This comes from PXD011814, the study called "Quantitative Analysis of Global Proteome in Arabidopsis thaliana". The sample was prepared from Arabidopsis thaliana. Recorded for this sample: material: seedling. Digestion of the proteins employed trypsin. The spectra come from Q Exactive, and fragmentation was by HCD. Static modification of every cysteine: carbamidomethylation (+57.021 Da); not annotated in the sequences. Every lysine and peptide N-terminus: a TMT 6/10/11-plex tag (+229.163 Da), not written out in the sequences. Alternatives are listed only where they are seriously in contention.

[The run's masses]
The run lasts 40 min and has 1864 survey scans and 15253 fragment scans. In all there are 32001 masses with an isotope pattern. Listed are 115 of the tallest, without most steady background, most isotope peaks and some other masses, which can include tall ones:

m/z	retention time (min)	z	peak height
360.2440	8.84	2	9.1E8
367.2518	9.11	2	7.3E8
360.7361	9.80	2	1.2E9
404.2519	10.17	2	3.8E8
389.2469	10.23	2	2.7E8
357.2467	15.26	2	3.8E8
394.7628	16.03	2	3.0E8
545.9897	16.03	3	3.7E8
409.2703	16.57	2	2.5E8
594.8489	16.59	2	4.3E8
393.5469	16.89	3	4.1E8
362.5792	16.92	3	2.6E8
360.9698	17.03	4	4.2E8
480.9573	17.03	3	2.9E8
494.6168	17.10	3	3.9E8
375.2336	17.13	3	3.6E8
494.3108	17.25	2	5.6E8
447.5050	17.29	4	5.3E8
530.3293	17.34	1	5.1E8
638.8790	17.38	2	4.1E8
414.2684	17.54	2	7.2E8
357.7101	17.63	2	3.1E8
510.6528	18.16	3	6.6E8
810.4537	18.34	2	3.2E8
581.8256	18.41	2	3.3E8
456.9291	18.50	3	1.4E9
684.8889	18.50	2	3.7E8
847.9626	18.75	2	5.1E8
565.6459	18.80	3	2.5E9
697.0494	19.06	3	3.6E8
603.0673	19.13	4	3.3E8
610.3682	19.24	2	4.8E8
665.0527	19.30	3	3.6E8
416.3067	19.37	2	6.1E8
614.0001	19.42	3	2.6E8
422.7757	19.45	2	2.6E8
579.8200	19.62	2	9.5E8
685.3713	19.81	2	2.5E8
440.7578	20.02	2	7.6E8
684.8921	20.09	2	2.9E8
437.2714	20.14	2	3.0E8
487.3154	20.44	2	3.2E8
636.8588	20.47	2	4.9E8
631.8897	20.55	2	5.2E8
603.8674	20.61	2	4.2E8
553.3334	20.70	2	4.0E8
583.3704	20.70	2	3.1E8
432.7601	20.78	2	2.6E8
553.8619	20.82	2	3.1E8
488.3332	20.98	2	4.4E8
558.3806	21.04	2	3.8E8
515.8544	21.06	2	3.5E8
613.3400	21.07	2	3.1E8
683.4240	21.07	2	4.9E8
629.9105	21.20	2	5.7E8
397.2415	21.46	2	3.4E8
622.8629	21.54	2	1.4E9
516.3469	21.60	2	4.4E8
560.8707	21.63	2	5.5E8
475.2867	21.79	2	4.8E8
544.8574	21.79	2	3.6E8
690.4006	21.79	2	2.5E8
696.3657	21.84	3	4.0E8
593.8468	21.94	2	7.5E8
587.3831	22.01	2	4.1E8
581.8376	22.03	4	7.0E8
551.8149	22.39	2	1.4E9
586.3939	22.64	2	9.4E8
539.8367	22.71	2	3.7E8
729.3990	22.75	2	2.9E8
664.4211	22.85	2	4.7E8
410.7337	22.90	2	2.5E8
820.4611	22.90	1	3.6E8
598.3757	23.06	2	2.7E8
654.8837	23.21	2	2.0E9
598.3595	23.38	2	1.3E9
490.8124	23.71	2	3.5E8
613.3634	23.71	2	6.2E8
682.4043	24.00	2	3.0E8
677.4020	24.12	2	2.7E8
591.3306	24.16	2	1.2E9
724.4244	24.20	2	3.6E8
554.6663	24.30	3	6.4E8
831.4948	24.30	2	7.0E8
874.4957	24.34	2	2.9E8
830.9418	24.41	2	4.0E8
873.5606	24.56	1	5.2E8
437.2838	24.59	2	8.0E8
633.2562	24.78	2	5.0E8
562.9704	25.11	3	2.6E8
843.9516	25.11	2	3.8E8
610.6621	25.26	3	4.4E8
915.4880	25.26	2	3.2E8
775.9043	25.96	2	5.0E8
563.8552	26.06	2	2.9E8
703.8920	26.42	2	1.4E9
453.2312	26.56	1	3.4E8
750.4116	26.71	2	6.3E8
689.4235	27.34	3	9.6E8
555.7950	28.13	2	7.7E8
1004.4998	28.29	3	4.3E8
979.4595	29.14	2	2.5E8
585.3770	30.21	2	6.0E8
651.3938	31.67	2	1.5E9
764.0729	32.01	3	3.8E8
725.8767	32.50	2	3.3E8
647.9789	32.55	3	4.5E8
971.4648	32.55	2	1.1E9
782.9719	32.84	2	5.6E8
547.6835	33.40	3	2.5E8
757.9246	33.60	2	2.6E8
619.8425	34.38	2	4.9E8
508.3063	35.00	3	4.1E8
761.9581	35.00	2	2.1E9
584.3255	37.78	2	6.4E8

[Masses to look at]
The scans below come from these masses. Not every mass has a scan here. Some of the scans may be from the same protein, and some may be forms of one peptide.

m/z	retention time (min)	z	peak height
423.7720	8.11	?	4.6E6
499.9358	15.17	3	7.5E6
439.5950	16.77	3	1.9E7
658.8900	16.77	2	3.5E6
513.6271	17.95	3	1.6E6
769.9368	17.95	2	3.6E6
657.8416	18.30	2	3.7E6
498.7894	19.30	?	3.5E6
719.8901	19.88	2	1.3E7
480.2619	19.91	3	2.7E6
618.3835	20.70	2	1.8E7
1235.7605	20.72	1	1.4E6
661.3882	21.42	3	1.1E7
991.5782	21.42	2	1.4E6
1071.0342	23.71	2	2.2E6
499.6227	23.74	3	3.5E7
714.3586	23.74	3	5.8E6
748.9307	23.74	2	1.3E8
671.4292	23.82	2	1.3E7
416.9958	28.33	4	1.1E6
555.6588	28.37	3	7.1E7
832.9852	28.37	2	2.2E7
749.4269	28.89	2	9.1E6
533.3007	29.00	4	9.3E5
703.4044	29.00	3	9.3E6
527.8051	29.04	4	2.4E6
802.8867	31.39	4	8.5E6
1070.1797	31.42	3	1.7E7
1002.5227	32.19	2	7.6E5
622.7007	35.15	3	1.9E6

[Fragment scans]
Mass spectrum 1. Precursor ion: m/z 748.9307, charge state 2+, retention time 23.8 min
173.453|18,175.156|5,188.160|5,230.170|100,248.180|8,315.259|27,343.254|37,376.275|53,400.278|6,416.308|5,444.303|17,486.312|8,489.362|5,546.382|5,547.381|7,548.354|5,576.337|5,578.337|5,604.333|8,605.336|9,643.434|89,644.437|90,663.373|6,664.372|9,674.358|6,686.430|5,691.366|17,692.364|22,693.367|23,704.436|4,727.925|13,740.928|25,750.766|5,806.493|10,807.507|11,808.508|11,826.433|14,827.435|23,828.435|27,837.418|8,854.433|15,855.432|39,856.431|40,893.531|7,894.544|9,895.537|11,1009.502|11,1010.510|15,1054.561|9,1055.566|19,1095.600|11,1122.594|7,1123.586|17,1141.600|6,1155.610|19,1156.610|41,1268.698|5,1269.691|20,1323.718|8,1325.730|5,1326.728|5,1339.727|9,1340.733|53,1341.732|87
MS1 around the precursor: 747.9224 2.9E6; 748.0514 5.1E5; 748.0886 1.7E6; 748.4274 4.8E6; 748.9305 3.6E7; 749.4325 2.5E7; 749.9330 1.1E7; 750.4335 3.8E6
Assignment: LTCSYPGIK, probability 99%
Assignments:
ion	m/z
whole tag	230.170
a1	315.259
b1	343.254
y1	376.275
a2	416.308
b2	444.303
y2	489.362
y3	546.382
a3	576.337
b3	604.333
y4	643.434
a4	663.373
b4	691.366
y5	806.493
a5	826.433
b5	854.433
y6	893.531

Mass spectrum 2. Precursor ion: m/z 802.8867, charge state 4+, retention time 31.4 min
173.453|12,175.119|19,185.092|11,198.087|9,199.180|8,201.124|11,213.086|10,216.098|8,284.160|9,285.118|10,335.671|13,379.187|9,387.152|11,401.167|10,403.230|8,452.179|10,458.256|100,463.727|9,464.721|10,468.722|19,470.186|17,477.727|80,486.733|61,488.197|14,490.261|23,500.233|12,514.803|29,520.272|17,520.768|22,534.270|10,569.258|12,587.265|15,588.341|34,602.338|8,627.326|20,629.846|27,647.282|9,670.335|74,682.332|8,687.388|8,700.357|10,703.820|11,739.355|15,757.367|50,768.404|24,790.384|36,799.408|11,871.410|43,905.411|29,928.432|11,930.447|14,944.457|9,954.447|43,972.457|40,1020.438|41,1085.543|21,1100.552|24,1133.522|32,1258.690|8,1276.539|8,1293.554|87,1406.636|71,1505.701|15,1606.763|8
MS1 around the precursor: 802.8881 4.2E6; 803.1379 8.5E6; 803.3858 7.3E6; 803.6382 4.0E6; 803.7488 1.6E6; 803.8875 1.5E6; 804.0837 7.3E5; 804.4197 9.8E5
Assignment: GGNPDSNTLISDTTTVICLDDYHSLDR, probability 99%
Assignments:
ion	m/z
y1	175.119
int(PD-CO)	185.092
int(NT-H2O)	198.087
int(IS)	201.124
int(PD)	213.086
int(NT)	216.098
y3	403.230
b3	458.256
y4	490.261
y5	627.326
y10(2+)	647.282
b5	670.335
y11(2+)	703.820
b6-H2O	739.355
b6	757.367
y6	790.384
b7	871.410
y7	905.411
a8	944.457
b8-H2O	954.447
b8	972.457
y8	1020.438
b9	1085.543
y9	1133.522
y10	1293.554
y11	1406.636
y12	1505.701
y13	1606.763

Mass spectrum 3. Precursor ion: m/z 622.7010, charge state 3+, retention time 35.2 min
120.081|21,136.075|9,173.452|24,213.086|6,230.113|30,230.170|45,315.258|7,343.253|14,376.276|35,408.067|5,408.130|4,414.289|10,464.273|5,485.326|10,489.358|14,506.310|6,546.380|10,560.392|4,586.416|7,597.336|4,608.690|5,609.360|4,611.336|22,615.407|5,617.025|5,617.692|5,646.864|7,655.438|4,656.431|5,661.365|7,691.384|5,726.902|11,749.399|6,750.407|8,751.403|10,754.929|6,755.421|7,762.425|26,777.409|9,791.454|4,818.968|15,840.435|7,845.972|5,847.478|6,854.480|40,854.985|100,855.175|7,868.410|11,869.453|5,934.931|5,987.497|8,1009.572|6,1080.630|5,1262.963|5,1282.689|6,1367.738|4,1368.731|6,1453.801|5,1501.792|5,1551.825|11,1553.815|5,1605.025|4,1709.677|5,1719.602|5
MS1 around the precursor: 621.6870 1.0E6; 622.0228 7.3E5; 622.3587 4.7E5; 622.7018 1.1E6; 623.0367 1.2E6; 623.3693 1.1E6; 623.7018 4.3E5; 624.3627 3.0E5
Assignment: no confident match

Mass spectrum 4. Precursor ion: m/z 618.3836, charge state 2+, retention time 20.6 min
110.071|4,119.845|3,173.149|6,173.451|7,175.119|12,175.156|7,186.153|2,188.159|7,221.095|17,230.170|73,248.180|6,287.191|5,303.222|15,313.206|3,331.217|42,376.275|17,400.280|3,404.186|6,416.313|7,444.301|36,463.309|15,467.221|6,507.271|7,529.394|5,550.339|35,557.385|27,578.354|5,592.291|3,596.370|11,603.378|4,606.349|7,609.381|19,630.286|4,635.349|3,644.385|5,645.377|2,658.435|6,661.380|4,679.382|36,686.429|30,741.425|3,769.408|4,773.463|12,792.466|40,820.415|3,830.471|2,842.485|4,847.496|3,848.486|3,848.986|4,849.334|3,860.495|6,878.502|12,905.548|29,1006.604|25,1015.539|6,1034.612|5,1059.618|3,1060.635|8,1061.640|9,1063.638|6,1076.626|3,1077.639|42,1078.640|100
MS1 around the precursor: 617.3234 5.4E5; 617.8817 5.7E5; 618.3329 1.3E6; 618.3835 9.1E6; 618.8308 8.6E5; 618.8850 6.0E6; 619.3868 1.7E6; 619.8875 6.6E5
Assignment: TLLESSK, probability 99%
Assignments:
ion	m/z
whole tag	230.170
a1	303.222
b1	331.217
y1	376.275
b2	444.301
y2	463.309
a3	529.394
y3	550.339
b3	557.385
precursor-H2O(2+)	609.381
a4	658.435
y4	679.382
b4	686.429
b5	773.463
y5	792.466
b6-H2O	842.485
b6	860.495
y6	905.548

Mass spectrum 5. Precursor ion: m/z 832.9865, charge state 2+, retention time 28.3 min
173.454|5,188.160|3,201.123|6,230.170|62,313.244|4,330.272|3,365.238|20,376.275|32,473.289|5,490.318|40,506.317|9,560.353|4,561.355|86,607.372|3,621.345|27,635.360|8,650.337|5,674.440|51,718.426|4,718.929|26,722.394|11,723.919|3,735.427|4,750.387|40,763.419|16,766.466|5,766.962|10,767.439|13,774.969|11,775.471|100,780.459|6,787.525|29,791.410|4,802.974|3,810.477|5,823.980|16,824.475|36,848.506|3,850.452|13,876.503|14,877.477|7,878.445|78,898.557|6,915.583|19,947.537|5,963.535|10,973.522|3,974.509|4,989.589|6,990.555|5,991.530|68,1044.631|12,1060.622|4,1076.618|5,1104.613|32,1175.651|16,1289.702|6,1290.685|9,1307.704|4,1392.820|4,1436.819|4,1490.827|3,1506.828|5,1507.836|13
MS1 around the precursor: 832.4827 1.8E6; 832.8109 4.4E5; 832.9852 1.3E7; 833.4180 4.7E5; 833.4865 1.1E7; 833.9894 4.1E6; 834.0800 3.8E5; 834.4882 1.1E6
Assignment: DLYEQLIANK, probability 99%
Assignments:
ion	m/z
whole tag	230.170
y1	376.275
y2-NH3	473.289
y2	490.318
y3	561.355
b3	621.345
y4	674.440
a4	722.394
b4	750.387
y5	787.525
precursor-H2O(2+)	823.980
precursor-NH3(2+)	824.475
a5	850.452
b5	878.445
y6-NH3	898.557
y6	915.583
a6	963.535
b6-H2O	973.522
b6-NH3	974.509
b6	991.530
y7	1044.631
a7	1076.618
b7	1104.613
b8	1175.651
b9	1289.702

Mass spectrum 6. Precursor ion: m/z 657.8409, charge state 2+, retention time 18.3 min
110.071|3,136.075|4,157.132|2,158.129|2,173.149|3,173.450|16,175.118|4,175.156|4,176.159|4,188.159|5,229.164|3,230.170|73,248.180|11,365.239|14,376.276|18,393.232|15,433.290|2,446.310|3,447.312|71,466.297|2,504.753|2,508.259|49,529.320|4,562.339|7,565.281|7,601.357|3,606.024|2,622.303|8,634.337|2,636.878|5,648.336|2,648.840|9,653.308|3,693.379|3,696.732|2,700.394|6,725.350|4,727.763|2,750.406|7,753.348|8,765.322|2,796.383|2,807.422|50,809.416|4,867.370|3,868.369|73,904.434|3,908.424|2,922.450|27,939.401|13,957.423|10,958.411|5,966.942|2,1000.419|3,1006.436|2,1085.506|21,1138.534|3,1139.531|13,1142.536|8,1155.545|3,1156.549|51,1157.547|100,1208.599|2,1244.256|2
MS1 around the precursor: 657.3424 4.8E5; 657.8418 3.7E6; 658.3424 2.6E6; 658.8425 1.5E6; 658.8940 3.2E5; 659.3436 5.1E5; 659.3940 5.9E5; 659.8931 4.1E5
Assignment: YDGGMDAK, probability 99%
Assignments:
ion	m/z
Y immonium	136.075
whole tag	230.170
a1	365.239
y1	376.276
b1	393.232
y2	447.312
b2	508.259
y3	562.339
b3	565.281
b4	622.303
precursor-H2O(2+)	648.840
y4	693.379
a5	725.350
y5	750.406
b5	753.348
y6	807.422
b6	868.369
y7-H2O	904.434
y7	922.450
b7	939.401

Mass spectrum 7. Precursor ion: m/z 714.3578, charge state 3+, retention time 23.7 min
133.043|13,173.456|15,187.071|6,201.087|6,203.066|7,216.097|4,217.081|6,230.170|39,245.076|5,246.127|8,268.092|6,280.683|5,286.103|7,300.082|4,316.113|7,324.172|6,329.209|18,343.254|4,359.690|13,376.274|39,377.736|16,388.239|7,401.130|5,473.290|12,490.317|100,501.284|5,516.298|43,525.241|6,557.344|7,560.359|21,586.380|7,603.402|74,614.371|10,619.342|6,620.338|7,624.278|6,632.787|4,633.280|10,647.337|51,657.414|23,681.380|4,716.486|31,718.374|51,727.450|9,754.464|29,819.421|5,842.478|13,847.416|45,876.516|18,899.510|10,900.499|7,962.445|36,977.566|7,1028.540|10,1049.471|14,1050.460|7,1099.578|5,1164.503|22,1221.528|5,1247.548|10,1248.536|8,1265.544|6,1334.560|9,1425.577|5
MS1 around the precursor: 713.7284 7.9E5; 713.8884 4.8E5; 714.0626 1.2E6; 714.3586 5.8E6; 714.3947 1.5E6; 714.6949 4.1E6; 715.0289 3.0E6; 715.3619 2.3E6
Assignment: SAQMAEDSDTCLLNK, probability 99%
Assignments:
ion	m/z
C(cam) immonium	133.043
int(AE)	201.087
int(DS)	203.066
int(DT)	217.081
whole tag	230.170
int(ED)	245.076
int(AED)	316.113
y1	376.274
b2	388.239
y2-NH3	473.290
y2	490.317
b3	516.298
y3-NH3	586.380
y3	603.402
a4	619.342
b4	647.337
y4	716.486
b5	718.374
a6	819.421
b6	847.416
y5	876.516
b7	962.445
y6	977.566
b8	1049.471
b9	1164.503
b10-H2O	1247.548
b10	1265.544
b11	1425.577
Another precursor seems to contribute: IVDGLDGEASQAPPPSK (3+, m/z 713.73): b3 557.344, y3 560.359, b4 614.371, y4 657.414, b5 727.450, y5 754.464, b6 842.478, b8 1028.540, b9 1099.578

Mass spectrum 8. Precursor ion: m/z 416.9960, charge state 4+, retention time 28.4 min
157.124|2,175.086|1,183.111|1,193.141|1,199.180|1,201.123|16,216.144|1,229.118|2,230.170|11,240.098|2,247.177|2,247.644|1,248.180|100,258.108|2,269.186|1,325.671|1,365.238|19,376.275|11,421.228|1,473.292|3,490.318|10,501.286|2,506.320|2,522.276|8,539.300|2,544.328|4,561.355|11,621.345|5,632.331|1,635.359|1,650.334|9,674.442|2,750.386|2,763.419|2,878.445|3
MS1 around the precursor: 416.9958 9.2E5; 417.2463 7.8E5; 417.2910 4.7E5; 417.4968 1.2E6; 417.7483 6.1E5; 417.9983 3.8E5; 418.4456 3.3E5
Same neutral mass as scan 5, in a different charge state and at about the same time. Recurring here: that scan's b3, b4, b5, y1, y2, y3 and y4.
Assignment: DLYEQLIANK, probability 99%
Assignments:
ion	m/z
whole tag	230.170
y1	376.275
y2-NH3	473.292
y2	490.318
y3-NH3	544.328
y3	561.355
b3	621.345
y4	674.442
b4	750.386
b5	878.445

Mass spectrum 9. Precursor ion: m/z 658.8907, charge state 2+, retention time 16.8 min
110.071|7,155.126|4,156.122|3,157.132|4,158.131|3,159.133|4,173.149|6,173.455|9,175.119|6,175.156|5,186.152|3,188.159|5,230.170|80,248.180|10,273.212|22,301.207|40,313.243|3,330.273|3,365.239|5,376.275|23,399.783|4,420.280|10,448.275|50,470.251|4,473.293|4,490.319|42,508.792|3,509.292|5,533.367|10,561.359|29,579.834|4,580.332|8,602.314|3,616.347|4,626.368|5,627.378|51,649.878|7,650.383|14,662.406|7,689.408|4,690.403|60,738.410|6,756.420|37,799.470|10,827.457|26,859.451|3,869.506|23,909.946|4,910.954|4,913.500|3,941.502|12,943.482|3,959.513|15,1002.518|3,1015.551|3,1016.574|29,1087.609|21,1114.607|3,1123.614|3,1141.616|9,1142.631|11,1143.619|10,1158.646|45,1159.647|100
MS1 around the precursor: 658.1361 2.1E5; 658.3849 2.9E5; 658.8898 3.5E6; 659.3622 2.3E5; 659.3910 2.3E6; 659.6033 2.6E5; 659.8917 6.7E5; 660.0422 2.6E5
Assignment: AFIEHNK, probability 99%
Assignments:
ion	m/z
H immonium	110.071
whole tag	230.170
a1	273.212
b1	301.207
y1	376.275
a2	420.280
b2	448.275
y2-NH3	473.293
y2	490.319
y6(2+)	508.792
a3	533.367
b3	561.359
y3	627.378
precursor-H2O(2+)	649.878
precursor-NH3(2+)	650.383
a4	662.406
b4	690.403
y4-H2O	738.410
y4	756.420
a5	799.470
b5	827.457
y5	869.506
b6	941.502
y6	1016.574

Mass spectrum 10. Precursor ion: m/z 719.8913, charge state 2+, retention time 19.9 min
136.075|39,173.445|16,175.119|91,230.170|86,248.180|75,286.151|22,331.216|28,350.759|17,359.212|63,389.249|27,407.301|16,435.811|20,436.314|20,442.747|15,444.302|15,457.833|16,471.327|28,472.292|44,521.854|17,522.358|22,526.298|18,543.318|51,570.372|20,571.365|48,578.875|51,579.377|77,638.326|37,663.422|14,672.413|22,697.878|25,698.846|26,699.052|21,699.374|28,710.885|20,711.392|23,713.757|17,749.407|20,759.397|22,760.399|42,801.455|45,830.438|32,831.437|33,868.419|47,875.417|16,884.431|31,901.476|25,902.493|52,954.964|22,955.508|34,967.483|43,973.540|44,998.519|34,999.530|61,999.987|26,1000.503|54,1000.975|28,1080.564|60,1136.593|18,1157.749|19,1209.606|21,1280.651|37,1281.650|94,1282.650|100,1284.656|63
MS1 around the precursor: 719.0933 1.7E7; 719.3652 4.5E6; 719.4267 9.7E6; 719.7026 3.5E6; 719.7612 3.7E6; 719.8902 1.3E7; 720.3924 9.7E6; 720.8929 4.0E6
Assignment: ELVTETAYQR, probability 99%
Assignments:
ion	m/z
Y immonium	136.075
y1	175.119
whole tag	230.170
y2-NH3	286.151
a1	331.216
b1	359.212
a2	444.302
b2	472.292
b3	571.365
y5	638.326
b4	672.413
precursor-H2O(2+)	710.885
precursor-H2O(2+)+i	711.392
b5	801.455
y7	868.419
b6	902.493
y8	967.483
b7	973.540
y9	1080.564
b8	1136.593
Another precursor seems to contribute: KIIGATNPAASEPGTIR (3+, m/z 718.76): y3 389.249, y7 759.397, y8 830.438, y9 901.476, y10 998.519, y13 1284.656

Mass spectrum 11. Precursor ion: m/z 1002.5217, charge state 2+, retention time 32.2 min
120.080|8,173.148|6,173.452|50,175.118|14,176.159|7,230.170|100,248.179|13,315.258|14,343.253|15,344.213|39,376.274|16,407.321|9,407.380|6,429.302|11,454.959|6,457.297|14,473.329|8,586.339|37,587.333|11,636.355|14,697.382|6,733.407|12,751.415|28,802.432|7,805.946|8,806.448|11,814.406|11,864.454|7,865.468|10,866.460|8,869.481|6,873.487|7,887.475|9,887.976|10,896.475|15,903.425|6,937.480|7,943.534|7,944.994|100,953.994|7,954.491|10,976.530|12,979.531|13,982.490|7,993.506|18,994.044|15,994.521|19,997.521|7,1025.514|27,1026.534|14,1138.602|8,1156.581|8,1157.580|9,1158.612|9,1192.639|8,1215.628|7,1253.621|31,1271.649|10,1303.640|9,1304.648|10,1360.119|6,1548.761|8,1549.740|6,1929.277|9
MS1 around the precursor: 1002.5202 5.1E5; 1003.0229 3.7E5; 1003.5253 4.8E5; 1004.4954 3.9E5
Assignment: NIEFYELDKYDP, probability 99%
Assignments:
ion	m/z
F immonium	120.080
whole tag	230.170
b1	344.213
a2	429.302
b2	457.297
b3	586.339
int(DKY)	636.355
b4	733.407
y4	751.415
b9(2+)	805.946
b9(2+)+i	806.448
y5	866.460
b10(2+)	887.475
b10(2+)+i	887.976
b5	896.475
b11(2+)	944.994
y6	979.531
precursor-H2O(2+)	993.506
a6	997.521
b6	1025.514
b7	1138.602
b8	1253.621
y8	1271.649

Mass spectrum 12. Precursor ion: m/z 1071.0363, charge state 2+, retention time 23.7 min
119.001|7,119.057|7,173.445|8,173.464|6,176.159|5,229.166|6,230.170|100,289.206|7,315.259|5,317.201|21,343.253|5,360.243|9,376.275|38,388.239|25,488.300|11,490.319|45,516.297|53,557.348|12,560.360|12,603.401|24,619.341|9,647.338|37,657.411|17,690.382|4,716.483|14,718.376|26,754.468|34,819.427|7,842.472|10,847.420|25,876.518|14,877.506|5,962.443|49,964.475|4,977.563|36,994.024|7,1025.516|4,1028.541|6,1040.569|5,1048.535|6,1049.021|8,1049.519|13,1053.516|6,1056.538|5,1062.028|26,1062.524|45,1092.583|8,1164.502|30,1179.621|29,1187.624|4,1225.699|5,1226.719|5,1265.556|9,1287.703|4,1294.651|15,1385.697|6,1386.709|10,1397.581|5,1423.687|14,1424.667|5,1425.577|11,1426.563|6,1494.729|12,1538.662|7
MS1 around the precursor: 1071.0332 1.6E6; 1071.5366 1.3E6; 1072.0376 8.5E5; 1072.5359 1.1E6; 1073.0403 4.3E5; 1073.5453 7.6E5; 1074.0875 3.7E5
The same neutral mass as scan 7, in a different charge state and at about the same time. Recurring here: scan 7's b10, b11, y1, y2, y3, y4, y5 and y6.
Assignment: SAQMAEDSDTCLLNK, probability 99%
Assignments:
ion	m/z
whole tag	230.170
a1	289.206
b1	317.201
a2	360.243
y1	376.275
b2	388.239
a3	488.300
y2	490.319
b3	516.297
y3	603.401
a4	619.341
b4	647.338
a5	690.382
y4	716.483
b5	718.376
a6	819.427
b6	847.420
y5	876.518
b7	962.443
y6	977.563
precursor-H2O(2+)	1062.028
precursor-NH3(2+)	1062.524
y7	1092.583
b9	1164.502
y8	1179.621
b10	1265.556
y9	1294.651
a11	1397.581
y10	1423.687
b11	1425.577
y11	1494.729
b12	1538.662

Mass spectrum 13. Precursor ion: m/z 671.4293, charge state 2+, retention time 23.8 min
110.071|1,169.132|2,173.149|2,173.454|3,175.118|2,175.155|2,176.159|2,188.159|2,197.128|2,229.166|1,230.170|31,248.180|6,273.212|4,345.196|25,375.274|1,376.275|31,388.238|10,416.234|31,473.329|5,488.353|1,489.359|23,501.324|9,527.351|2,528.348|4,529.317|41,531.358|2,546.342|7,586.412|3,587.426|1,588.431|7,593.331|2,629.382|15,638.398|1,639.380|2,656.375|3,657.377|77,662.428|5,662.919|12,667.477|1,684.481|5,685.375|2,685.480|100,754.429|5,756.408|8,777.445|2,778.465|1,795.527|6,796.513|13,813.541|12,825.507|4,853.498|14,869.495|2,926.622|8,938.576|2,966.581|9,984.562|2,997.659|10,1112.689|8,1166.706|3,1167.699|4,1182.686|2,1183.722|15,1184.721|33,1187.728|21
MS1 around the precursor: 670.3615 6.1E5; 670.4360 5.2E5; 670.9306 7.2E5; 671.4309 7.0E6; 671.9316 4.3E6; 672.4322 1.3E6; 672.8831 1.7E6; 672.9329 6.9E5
Assignment: DALQPVLK, probability 99%
Assignments:
ion	m/z
int(PV-CO)	169.132
int(PV)	197.128
whole tag	230.170
b1	345.196
y1	376.275
a2	388.238
b2	416.234
y2	489.359
a3	501.324
b3	529.317
y3	588.431
a4	629.382
b4	657.377
precursor-H2O(2+)	662.428
precursor-NH3(2+)	662.919
y4	685.480
b5	754.429
y5-NH3	796.513
y5	813.541
a6	825.507
b6	853.498
y6	926.622
b7	966.581
y7	997.659

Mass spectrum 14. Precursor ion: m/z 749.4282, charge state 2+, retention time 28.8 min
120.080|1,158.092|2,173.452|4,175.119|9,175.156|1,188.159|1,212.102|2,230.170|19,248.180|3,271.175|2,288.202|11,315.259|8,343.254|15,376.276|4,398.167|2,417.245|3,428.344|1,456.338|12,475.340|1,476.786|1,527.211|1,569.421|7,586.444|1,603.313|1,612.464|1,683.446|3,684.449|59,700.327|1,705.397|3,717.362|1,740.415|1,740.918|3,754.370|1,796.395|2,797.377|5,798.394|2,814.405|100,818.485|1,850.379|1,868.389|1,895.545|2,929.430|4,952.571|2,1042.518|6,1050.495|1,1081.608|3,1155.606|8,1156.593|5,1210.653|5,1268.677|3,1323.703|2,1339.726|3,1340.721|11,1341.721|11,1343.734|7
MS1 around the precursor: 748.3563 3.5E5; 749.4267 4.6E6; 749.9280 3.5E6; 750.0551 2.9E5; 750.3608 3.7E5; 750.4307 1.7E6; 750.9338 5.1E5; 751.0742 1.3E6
Assignment: LLLDPNGEELR, probability 99%
Assignments:
ion	m/z
y1-NH3	158.092
y1	175.119
int(PN)	212.102
whole tag	230.170
y2-NH3	271.175
y2	288.202
a1	315.259
b1	343.254
int(PNGE)	398.167
y3	417.245
a2	428.344
b2	456.338
int(PNGEE)	527.211
b3	569.421
y5	603.313
b4	684.449
y6-NH3	700.327
precursor-H2O(2+)	740.415
precursor-NH3(2+)	740.918
y7-H2O	796.395
y7-NH3	797.377
y7	814.405
b6	895.545
y8	929.430
b7	952.571
y9	1042.518
b8	1081.608
y10	1155.606
b9	1210.653

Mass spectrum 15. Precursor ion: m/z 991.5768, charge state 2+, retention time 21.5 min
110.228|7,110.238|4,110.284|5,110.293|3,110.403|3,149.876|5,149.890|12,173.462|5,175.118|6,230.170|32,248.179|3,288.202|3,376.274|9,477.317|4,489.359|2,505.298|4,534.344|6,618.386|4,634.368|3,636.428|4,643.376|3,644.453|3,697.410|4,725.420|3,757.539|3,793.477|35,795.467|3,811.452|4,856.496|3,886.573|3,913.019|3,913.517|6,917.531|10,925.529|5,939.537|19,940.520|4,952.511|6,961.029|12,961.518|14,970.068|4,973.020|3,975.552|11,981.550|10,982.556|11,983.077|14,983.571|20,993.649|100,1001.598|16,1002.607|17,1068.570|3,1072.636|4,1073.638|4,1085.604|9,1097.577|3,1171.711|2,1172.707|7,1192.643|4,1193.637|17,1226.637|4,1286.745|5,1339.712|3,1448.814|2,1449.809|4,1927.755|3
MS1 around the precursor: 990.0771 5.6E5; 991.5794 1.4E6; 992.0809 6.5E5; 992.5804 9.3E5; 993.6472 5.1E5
Assignment: GKLEDAVNYGTK, probability 99%
Assignments:
ion	m/z
whole tag	230.170
y1	376.274
y2	477.317
y3	534.344
b8-H2O(2+)	634.368
b8(2+)	643.376
b2	644.453
y4	697.410
b3	757.539
y5	811.452
b4	886.573
y7	981.550
precursor-H2O(2+)	982.556
precursor-NH3(2+)	983.077
precursor-NH3(2+)+i	983.571
b5	1001.598
b5+i	1002.607
b6	1072.636
b6+i	1073.638
b7	1171.711
b9	1448.814

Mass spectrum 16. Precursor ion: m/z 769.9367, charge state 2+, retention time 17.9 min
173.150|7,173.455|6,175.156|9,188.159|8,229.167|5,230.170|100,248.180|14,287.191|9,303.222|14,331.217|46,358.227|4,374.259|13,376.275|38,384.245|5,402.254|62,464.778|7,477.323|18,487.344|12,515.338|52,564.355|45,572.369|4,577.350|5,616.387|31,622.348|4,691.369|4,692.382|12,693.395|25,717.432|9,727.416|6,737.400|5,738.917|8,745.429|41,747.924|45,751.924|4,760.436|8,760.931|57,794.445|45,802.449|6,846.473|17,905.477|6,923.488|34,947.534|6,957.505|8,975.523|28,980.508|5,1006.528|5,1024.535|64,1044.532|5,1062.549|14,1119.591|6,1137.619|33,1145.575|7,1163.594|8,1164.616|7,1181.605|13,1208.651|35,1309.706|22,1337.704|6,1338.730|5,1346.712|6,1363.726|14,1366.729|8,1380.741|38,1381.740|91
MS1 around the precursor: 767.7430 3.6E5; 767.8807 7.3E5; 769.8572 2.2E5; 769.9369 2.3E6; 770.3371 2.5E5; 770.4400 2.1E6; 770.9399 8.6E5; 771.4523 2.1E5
Assignment: TALTETESTK, probability 99%
Assignments:
ion	m/z
whole tag	230.170
a1	303.222
b1	331.217
a2	374.259
y1	376.275
b2-H2O	384.245
b2	402.254
y2	477.323
a3	487.344
b3	515.338
y3	564.355
b4	616.387
y4	693.395
a5	717.432
b5-H2O	727.416
b5	745.429
precursor-H2O(2+)	760.931
y5	794.445
b6	846.473
y6-H2O	905.477
y6	923.488
b7-H2O	957.505
b7	975.523
y7-H2O	1006.528
y7	1024.535
b8-H2O	1044.532
b8	1062.549
y8	1137.619
b9	1163.594
y9	1208.651

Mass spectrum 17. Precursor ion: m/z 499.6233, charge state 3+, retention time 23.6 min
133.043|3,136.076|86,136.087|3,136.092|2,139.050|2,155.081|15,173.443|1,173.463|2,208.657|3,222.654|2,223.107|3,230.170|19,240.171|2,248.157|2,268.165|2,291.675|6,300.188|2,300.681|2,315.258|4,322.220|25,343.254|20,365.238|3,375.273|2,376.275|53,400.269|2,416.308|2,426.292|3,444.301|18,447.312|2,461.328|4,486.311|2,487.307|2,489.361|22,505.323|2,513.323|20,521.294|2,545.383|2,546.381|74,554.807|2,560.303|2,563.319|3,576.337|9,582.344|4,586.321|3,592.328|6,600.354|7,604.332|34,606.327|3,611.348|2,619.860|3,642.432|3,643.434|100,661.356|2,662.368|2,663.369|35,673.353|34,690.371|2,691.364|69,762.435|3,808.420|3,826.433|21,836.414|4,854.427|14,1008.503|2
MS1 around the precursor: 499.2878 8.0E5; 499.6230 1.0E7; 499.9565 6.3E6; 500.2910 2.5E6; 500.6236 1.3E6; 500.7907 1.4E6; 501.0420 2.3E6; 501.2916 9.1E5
Same neutral mass as scan 1, at another charge and at about the same time. The peaks in common include that scan's b2, b3, b4, b5, y1, y2, y3 and y4.
Assignment: LTCSYPGIK, probability 99%
Assignments:
ion	m/z
C(cam) immonium	133.043
Y immonium	136.076
int(PG)	155.081
whole tag	230.170
int(PGI)	268.165
a1	315.258
y4(2+)	322.220
b1	343.254
y1	376.275
a2	416.308
b2-H2O	426.292
b2	444.301
y2	489.361
y3	546.381
a3	576.337
b3-H2O	586.321
b3	604.332
y4	643.434
a4	663.369
b4-H2O	673.353
b4	691.364
a5	826.433
b5-H2O	836.414
b5	854.427
b7	1008.503

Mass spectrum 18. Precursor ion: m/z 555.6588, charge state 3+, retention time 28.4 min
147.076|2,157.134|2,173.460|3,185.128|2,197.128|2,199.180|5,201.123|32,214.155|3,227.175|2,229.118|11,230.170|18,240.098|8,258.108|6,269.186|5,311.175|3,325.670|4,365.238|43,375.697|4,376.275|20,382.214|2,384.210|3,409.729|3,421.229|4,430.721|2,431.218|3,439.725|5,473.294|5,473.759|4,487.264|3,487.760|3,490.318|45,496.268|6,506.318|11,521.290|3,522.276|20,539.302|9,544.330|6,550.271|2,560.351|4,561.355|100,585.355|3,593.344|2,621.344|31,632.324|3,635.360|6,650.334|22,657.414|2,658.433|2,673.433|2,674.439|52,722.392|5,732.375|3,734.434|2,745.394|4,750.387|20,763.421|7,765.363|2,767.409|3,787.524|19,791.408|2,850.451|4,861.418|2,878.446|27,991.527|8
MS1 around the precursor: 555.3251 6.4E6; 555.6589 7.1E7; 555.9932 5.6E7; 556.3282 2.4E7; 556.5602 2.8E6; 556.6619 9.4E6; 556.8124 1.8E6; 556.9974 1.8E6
The same neutral mass as scan 8, at another charge and at about the same time. Recurring here: that scan's b3, b4, b5, y1, y2, y3 and y4.
Assignment: DLYEQLIANK, probability 99%
Assignments:
ion	m/z
int(IA-CO)	157.134
int(IA)	185.128
int(LI-CO)	199.180
int(LI)	227.175
whole tag	230.170
int(EQ-H2O)	240.098
int(EQ)	258.108
y1	376.275
y2-NH3	473.294
y2	490.318
y3-NH3	544.330
y3	561.355
a3	593.344
b3	621.344
y4-NH3	657.414
y4	674.439
a4	722.392
b4-H2O	732.375
b4	750.387
y5	787.524
a5	850.451
b5-NH3	861.418
b5	878.446
b6	991.527

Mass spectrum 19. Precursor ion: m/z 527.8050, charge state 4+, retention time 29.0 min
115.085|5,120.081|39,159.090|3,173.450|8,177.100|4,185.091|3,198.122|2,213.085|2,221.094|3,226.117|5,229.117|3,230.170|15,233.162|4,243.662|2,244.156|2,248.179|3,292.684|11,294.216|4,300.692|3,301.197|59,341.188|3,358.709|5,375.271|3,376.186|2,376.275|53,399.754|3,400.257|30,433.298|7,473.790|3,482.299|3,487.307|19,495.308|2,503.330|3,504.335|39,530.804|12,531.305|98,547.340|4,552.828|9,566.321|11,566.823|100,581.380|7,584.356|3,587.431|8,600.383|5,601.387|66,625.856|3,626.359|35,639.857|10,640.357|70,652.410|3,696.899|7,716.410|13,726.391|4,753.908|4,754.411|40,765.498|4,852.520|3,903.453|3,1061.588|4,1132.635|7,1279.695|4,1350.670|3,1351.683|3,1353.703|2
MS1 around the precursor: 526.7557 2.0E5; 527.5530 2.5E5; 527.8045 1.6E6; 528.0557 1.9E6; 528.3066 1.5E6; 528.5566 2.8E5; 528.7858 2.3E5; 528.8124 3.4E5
Assignment: KPDFDAFIDPQK, probability 99%
Assignments:
ion	m/z
F immonium	120.081
int(PD-CO)	185.091
int(PQ-CO)	198.122
int(PD)	213.085
int(PQ)	226.117
int(ID)	229.117
whole tag	230.170
y2-NH3(2+)	244.156
y3-NH3(2+)	292.684
b1(2+)	294.216
y3(2+)	301.197
y4(2+)	358.709
int(FID)	376.186
y1	376.275
b3(2+)	400.257
b4(2+)	473.790
y2-NH3	487.307
y2	504.335
b5(2+)	531.305
b6(2+)	566.823
y3-NH3	584.356
b1	587.431
y3	601.387
b7(2+)	640.357
b8(2+)	696.899
y4	716.410
b9(2+)	754.411
b6	1132.635
b7	1279.695

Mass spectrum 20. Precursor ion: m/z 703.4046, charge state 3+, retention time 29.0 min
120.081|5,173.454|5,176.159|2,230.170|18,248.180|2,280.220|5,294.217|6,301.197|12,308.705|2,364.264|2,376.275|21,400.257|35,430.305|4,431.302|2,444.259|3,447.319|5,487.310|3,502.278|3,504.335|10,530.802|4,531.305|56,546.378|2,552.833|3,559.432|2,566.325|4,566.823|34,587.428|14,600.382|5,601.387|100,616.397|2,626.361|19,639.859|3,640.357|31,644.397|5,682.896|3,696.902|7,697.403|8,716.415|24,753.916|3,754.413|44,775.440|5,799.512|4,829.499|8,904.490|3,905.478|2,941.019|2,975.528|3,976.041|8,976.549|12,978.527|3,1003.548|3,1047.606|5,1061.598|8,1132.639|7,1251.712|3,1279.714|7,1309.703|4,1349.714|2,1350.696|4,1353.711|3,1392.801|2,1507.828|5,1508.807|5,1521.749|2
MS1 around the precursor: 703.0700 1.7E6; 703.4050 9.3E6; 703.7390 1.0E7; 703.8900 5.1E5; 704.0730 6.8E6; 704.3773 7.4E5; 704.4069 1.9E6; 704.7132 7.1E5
Same neutral mass as scan 19, at another charge and at about the same time. The peaks in common include scan 19's b7(2+), b8(2+), b9(2+), y1, y2, y3, y3(2+) and y4.
Assignment: KPDFDAFIDPQK, probability 99%
Assignments:
ion	m/z
F immonium	120.081
whole tag	230.170
b1(2+)	294.217
y3(2+)	301.197
y1	376.275
b3(2+)	400.257
y2-NH3	487.310
y2	504.335
b5(2+)	531.305
a1	559.432
b6(2+)	566.823
b1	587.428
y3	601.387
b7(2+)	640.357
b8(2+)	696.902
precursor-H2O(3+)	697.403
y4	716.415
b9(2+)	754.413
b3	799.512
y5	829.499
y7	1047.606
b5	1061.598
b6	1132.639
a7	1251.712
b7	1279.714
y9	1309.703
b8	1392.801
b9	1507.828

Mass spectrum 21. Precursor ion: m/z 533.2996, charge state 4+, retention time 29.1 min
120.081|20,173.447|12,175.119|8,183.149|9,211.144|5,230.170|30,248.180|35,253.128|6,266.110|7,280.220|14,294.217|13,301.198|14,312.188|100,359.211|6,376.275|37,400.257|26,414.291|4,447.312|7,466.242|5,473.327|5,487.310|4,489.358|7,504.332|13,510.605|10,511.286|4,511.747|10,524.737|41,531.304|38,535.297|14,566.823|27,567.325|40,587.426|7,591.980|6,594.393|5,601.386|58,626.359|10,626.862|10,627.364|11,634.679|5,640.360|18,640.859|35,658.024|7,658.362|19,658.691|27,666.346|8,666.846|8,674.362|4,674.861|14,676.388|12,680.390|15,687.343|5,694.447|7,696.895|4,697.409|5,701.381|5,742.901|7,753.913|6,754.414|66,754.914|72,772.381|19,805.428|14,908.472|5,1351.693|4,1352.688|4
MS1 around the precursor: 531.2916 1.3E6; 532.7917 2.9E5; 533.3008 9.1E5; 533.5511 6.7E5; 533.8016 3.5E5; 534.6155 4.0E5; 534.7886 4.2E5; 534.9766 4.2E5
Relative to scan 20, the neutral mass is about 21.98 Da heavier. The peaks in common include that scan's b5(2+), b6(2+), b7(2+), b8(2+), y1, y2, y3 and y3(2+).
Assignment: KPDFDAFIDPQK plus a sodium ion in place of a proton (+21.982 Da), site not determined, probability 90%
Assignments:
ion	m/z
F immonium	120.081
whole tag	230.170
b1(2+)	294.217
y3(2+)	301.198
y1	376.275
b3(2+)	400.257
y2-NH3	487.310
y2	504.332
b5(2+)	531.304
y7(2+)	535.297
b6(2+)	566.823
b1	587.426
y3	601.386
b7(2+)	640.360
y9(2+)	666.346
y9(2+)+i	666.846
b8(2+)	696.895
y11(2+)	772.381

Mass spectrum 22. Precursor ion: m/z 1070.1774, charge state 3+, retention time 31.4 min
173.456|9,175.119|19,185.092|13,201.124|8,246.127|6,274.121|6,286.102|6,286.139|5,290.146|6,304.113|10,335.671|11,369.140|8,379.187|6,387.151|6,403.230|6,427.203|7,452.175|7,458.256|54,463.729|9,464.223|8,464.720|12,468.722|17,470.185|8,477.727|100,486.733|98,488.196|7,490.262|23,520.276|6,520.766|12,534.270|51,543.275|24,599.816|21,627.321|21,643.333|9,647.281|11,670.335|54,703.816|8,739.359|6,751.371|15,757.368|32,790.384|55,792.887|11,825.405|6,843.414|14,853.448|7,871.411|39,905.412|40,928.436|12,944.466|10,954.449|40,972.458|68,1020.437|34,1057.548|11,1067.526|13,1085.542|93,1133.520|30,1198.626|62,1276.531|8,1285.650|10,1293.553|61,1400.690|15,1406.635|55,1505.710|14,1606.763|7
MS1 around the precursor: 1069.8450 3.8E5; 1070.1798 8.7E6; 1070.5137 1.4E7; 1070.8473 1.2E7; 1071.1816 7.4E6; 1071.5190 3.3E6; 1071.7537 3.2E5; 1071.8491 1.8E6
The same neutral mass as scan 2, in a different charge state and at about the same time. The peaks in common include that scan's y8, y9, y10, y10(2+), y11, y11(2+), y12 and y13.
Assignment: GGNPDSNTLISDTTTVICLDDYHSLDR, probability 99%
Assignments:
ion	m/z
y1	175.119
int(IS)	201.124
int(IC-CO)	246.127
int(IC)	274.121
int(SDT-H2O)	286.102
y2	290.146
int(SDT)	304.113
y3	403.230
b3	458.256
y4	490.262
y5	627.321
y10(2+)	647.281
b5	670.335
y11(2+)	703.816
b6-H2O	739.359
b6	757.368
y6	790.384
a7	843.414
b7	871.411
y7	905.412
a8	944.466
b8-H2O	954.449
b8	972.458
y8	1020.437
a9	1057.548
b9-H2O	1067.526
b9	1085.542
y9	1133.520
b10	1198.626
y10-NH3	1276.531
b11	1285.650
y10	1293.553
b12	1400.690
y11	1406.635
y12	1505.710
y13	1606.763

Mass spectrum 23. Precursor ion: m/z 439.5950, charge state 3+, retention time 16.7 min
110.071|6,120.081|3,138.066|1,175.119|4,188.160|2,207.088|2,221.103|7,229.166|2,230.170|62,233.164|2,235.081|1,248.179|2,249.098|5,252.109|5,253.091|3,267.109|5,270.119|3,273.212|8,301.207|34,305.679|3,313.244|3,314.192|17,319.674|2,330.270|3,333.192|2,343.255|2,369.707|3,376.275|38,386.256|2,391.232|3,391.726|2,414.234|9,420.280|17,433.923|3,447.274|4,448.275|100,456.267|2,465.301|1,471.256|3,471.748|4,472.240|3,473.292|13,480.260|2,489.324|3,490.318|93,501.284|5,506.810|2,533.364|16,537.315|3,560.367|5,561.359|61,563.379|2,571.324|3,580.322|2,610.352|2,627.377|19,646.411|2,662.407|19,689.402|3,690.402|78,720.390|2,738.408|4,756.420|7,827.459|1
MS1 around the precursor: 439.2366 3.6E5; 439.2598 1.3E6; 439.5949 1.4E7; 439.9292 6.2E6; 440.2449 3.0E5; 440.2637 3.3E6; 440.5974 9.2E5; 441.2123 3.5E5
Same neutral mass as scan 9, at another charge and at about the same time. Recurring here: scan 9's b2, b3, b4, b5, y1, y2, y3 and y4.
Assignment: AFIEHNK, probability 99%
Assignments:
ion	m/z
H immonium	110.071
F immonium	120.081
whole tag	230.170
int(EH-H2O)	249.098
int(HN)	252.109
int(EH)	267.109
a1	273.212
b1	301.207
y3-NH3(2+)	305.679
y3(2+)	314.192
y4-H2O(2+)	369.707
y1	376.275
b5(2+)	414.234
a2	420.280
precursor-NH3(3+)	433.923
b2	448.275
b6(2+)	471.256
y2-NH3	473.292
y2	490.318
a3	533.364
b3	561.359
y3-NH3	610.352
y3	627.377
a4	662.407
b4	690.402
y4-H2O	738.408
y4	756.420
b5	827.459

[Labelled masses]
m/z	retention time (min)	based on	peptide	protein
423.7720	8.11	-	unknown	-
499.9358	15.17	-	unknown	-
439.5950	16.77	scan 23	AFIEHNK	REC2
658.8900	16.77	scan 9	AFIEHNK	REC2
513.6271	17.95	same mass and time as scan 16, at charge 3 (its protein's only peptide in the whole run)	TALTETESTK	MOS14 (rests on one peptide)
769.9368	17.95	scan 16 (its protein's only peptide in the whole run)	TALTETESTK	MOS14 (rests on one peptide)
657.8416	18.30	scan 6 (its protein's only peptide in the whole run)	YDGGMDAK	HCF173 (rests on one peptide)
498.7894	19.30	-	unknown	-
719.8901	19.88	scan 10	ELVTETAYQR	REC2
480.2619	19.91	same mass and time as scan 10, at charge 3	ELVTETAYQR	REC2
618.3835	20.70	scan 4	TLLESSK	REC2 (or a close relative)
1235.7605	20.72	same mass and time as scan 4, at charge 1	TLLESSK	REC2 (or a close relative)
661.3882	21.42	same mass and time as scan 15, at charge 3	GKLEDAVNYGTK	REC2
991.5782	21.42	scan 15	GKLEDAVNYGTK	REC2
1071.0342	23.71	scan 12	SAQMAEDSDTCLLNK	REC2
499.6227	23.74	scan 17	LTCSYPGIK	At1g32060
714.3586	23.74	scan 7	SAQMAEDSDTCLLNK	REC2
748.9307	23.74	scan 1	LTCSYPGIK	At1g32060
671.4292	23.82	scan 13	DALQPVLK	ABC1K3
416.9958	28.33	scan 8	DLYEQLIANK	At1g32060
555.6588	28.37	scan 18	DLYEQLIANK	At1g32060
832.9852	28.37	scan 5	DLYEQLIANK	At1g32060
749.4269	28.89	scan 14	LLLDPNGEELR	ABC1K3
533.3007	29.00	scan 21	KPDFDAFIDPQK plus a sodium ion in place of a proton (+21.982 Da), site not determined	At1g32060
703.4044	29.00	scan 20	KPDFDAFIDPQK	At1g32060
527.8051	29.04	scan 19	KPDFDAFIDPQK	At1g32060
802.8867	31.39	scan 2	GGNPDSNTLISDTTTVICLDDYHSLDR	At1g32060
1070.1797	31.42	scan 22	GGNPDSNTLISDTTTVICLDDYHSLDR	At1g32060
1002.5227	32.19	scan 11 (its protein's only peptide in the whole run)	NIEFYELDKYDP	SCY1 (rests on one peptide)
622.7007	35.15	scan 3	unknown	-

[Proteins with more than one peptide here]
- Scans 1, 2, 5, 8, 17, 18, 19, 20, 21 and 22: 4 peptides of Phosphoribulokinase, chloroplastic (At1g32060, P25697). These scans cover residues 83-109, 224-235, 293-301 and 377-386 of its 395 residues.
- Scans 4, 7, 9, 10, 12, 15 and 23: 5 peptides of Protein REDUCED CHLOROPLAST COVERAGE 2 (REC2, F4JKH6). These scans cover residues 291-297, 674-683, 894-900, 906-917 and 1486-1500 of its 1819 residues. 1 of the peptides could also come from a close relative.
- Scans 13 and 14: 2 peptides of Protein ACTIVITY OF BC1 COMPLEX KINASE 3, chloroplastic (ABC1K3, Q9MA15). These scans cover residues 568-586 of its 711 residues.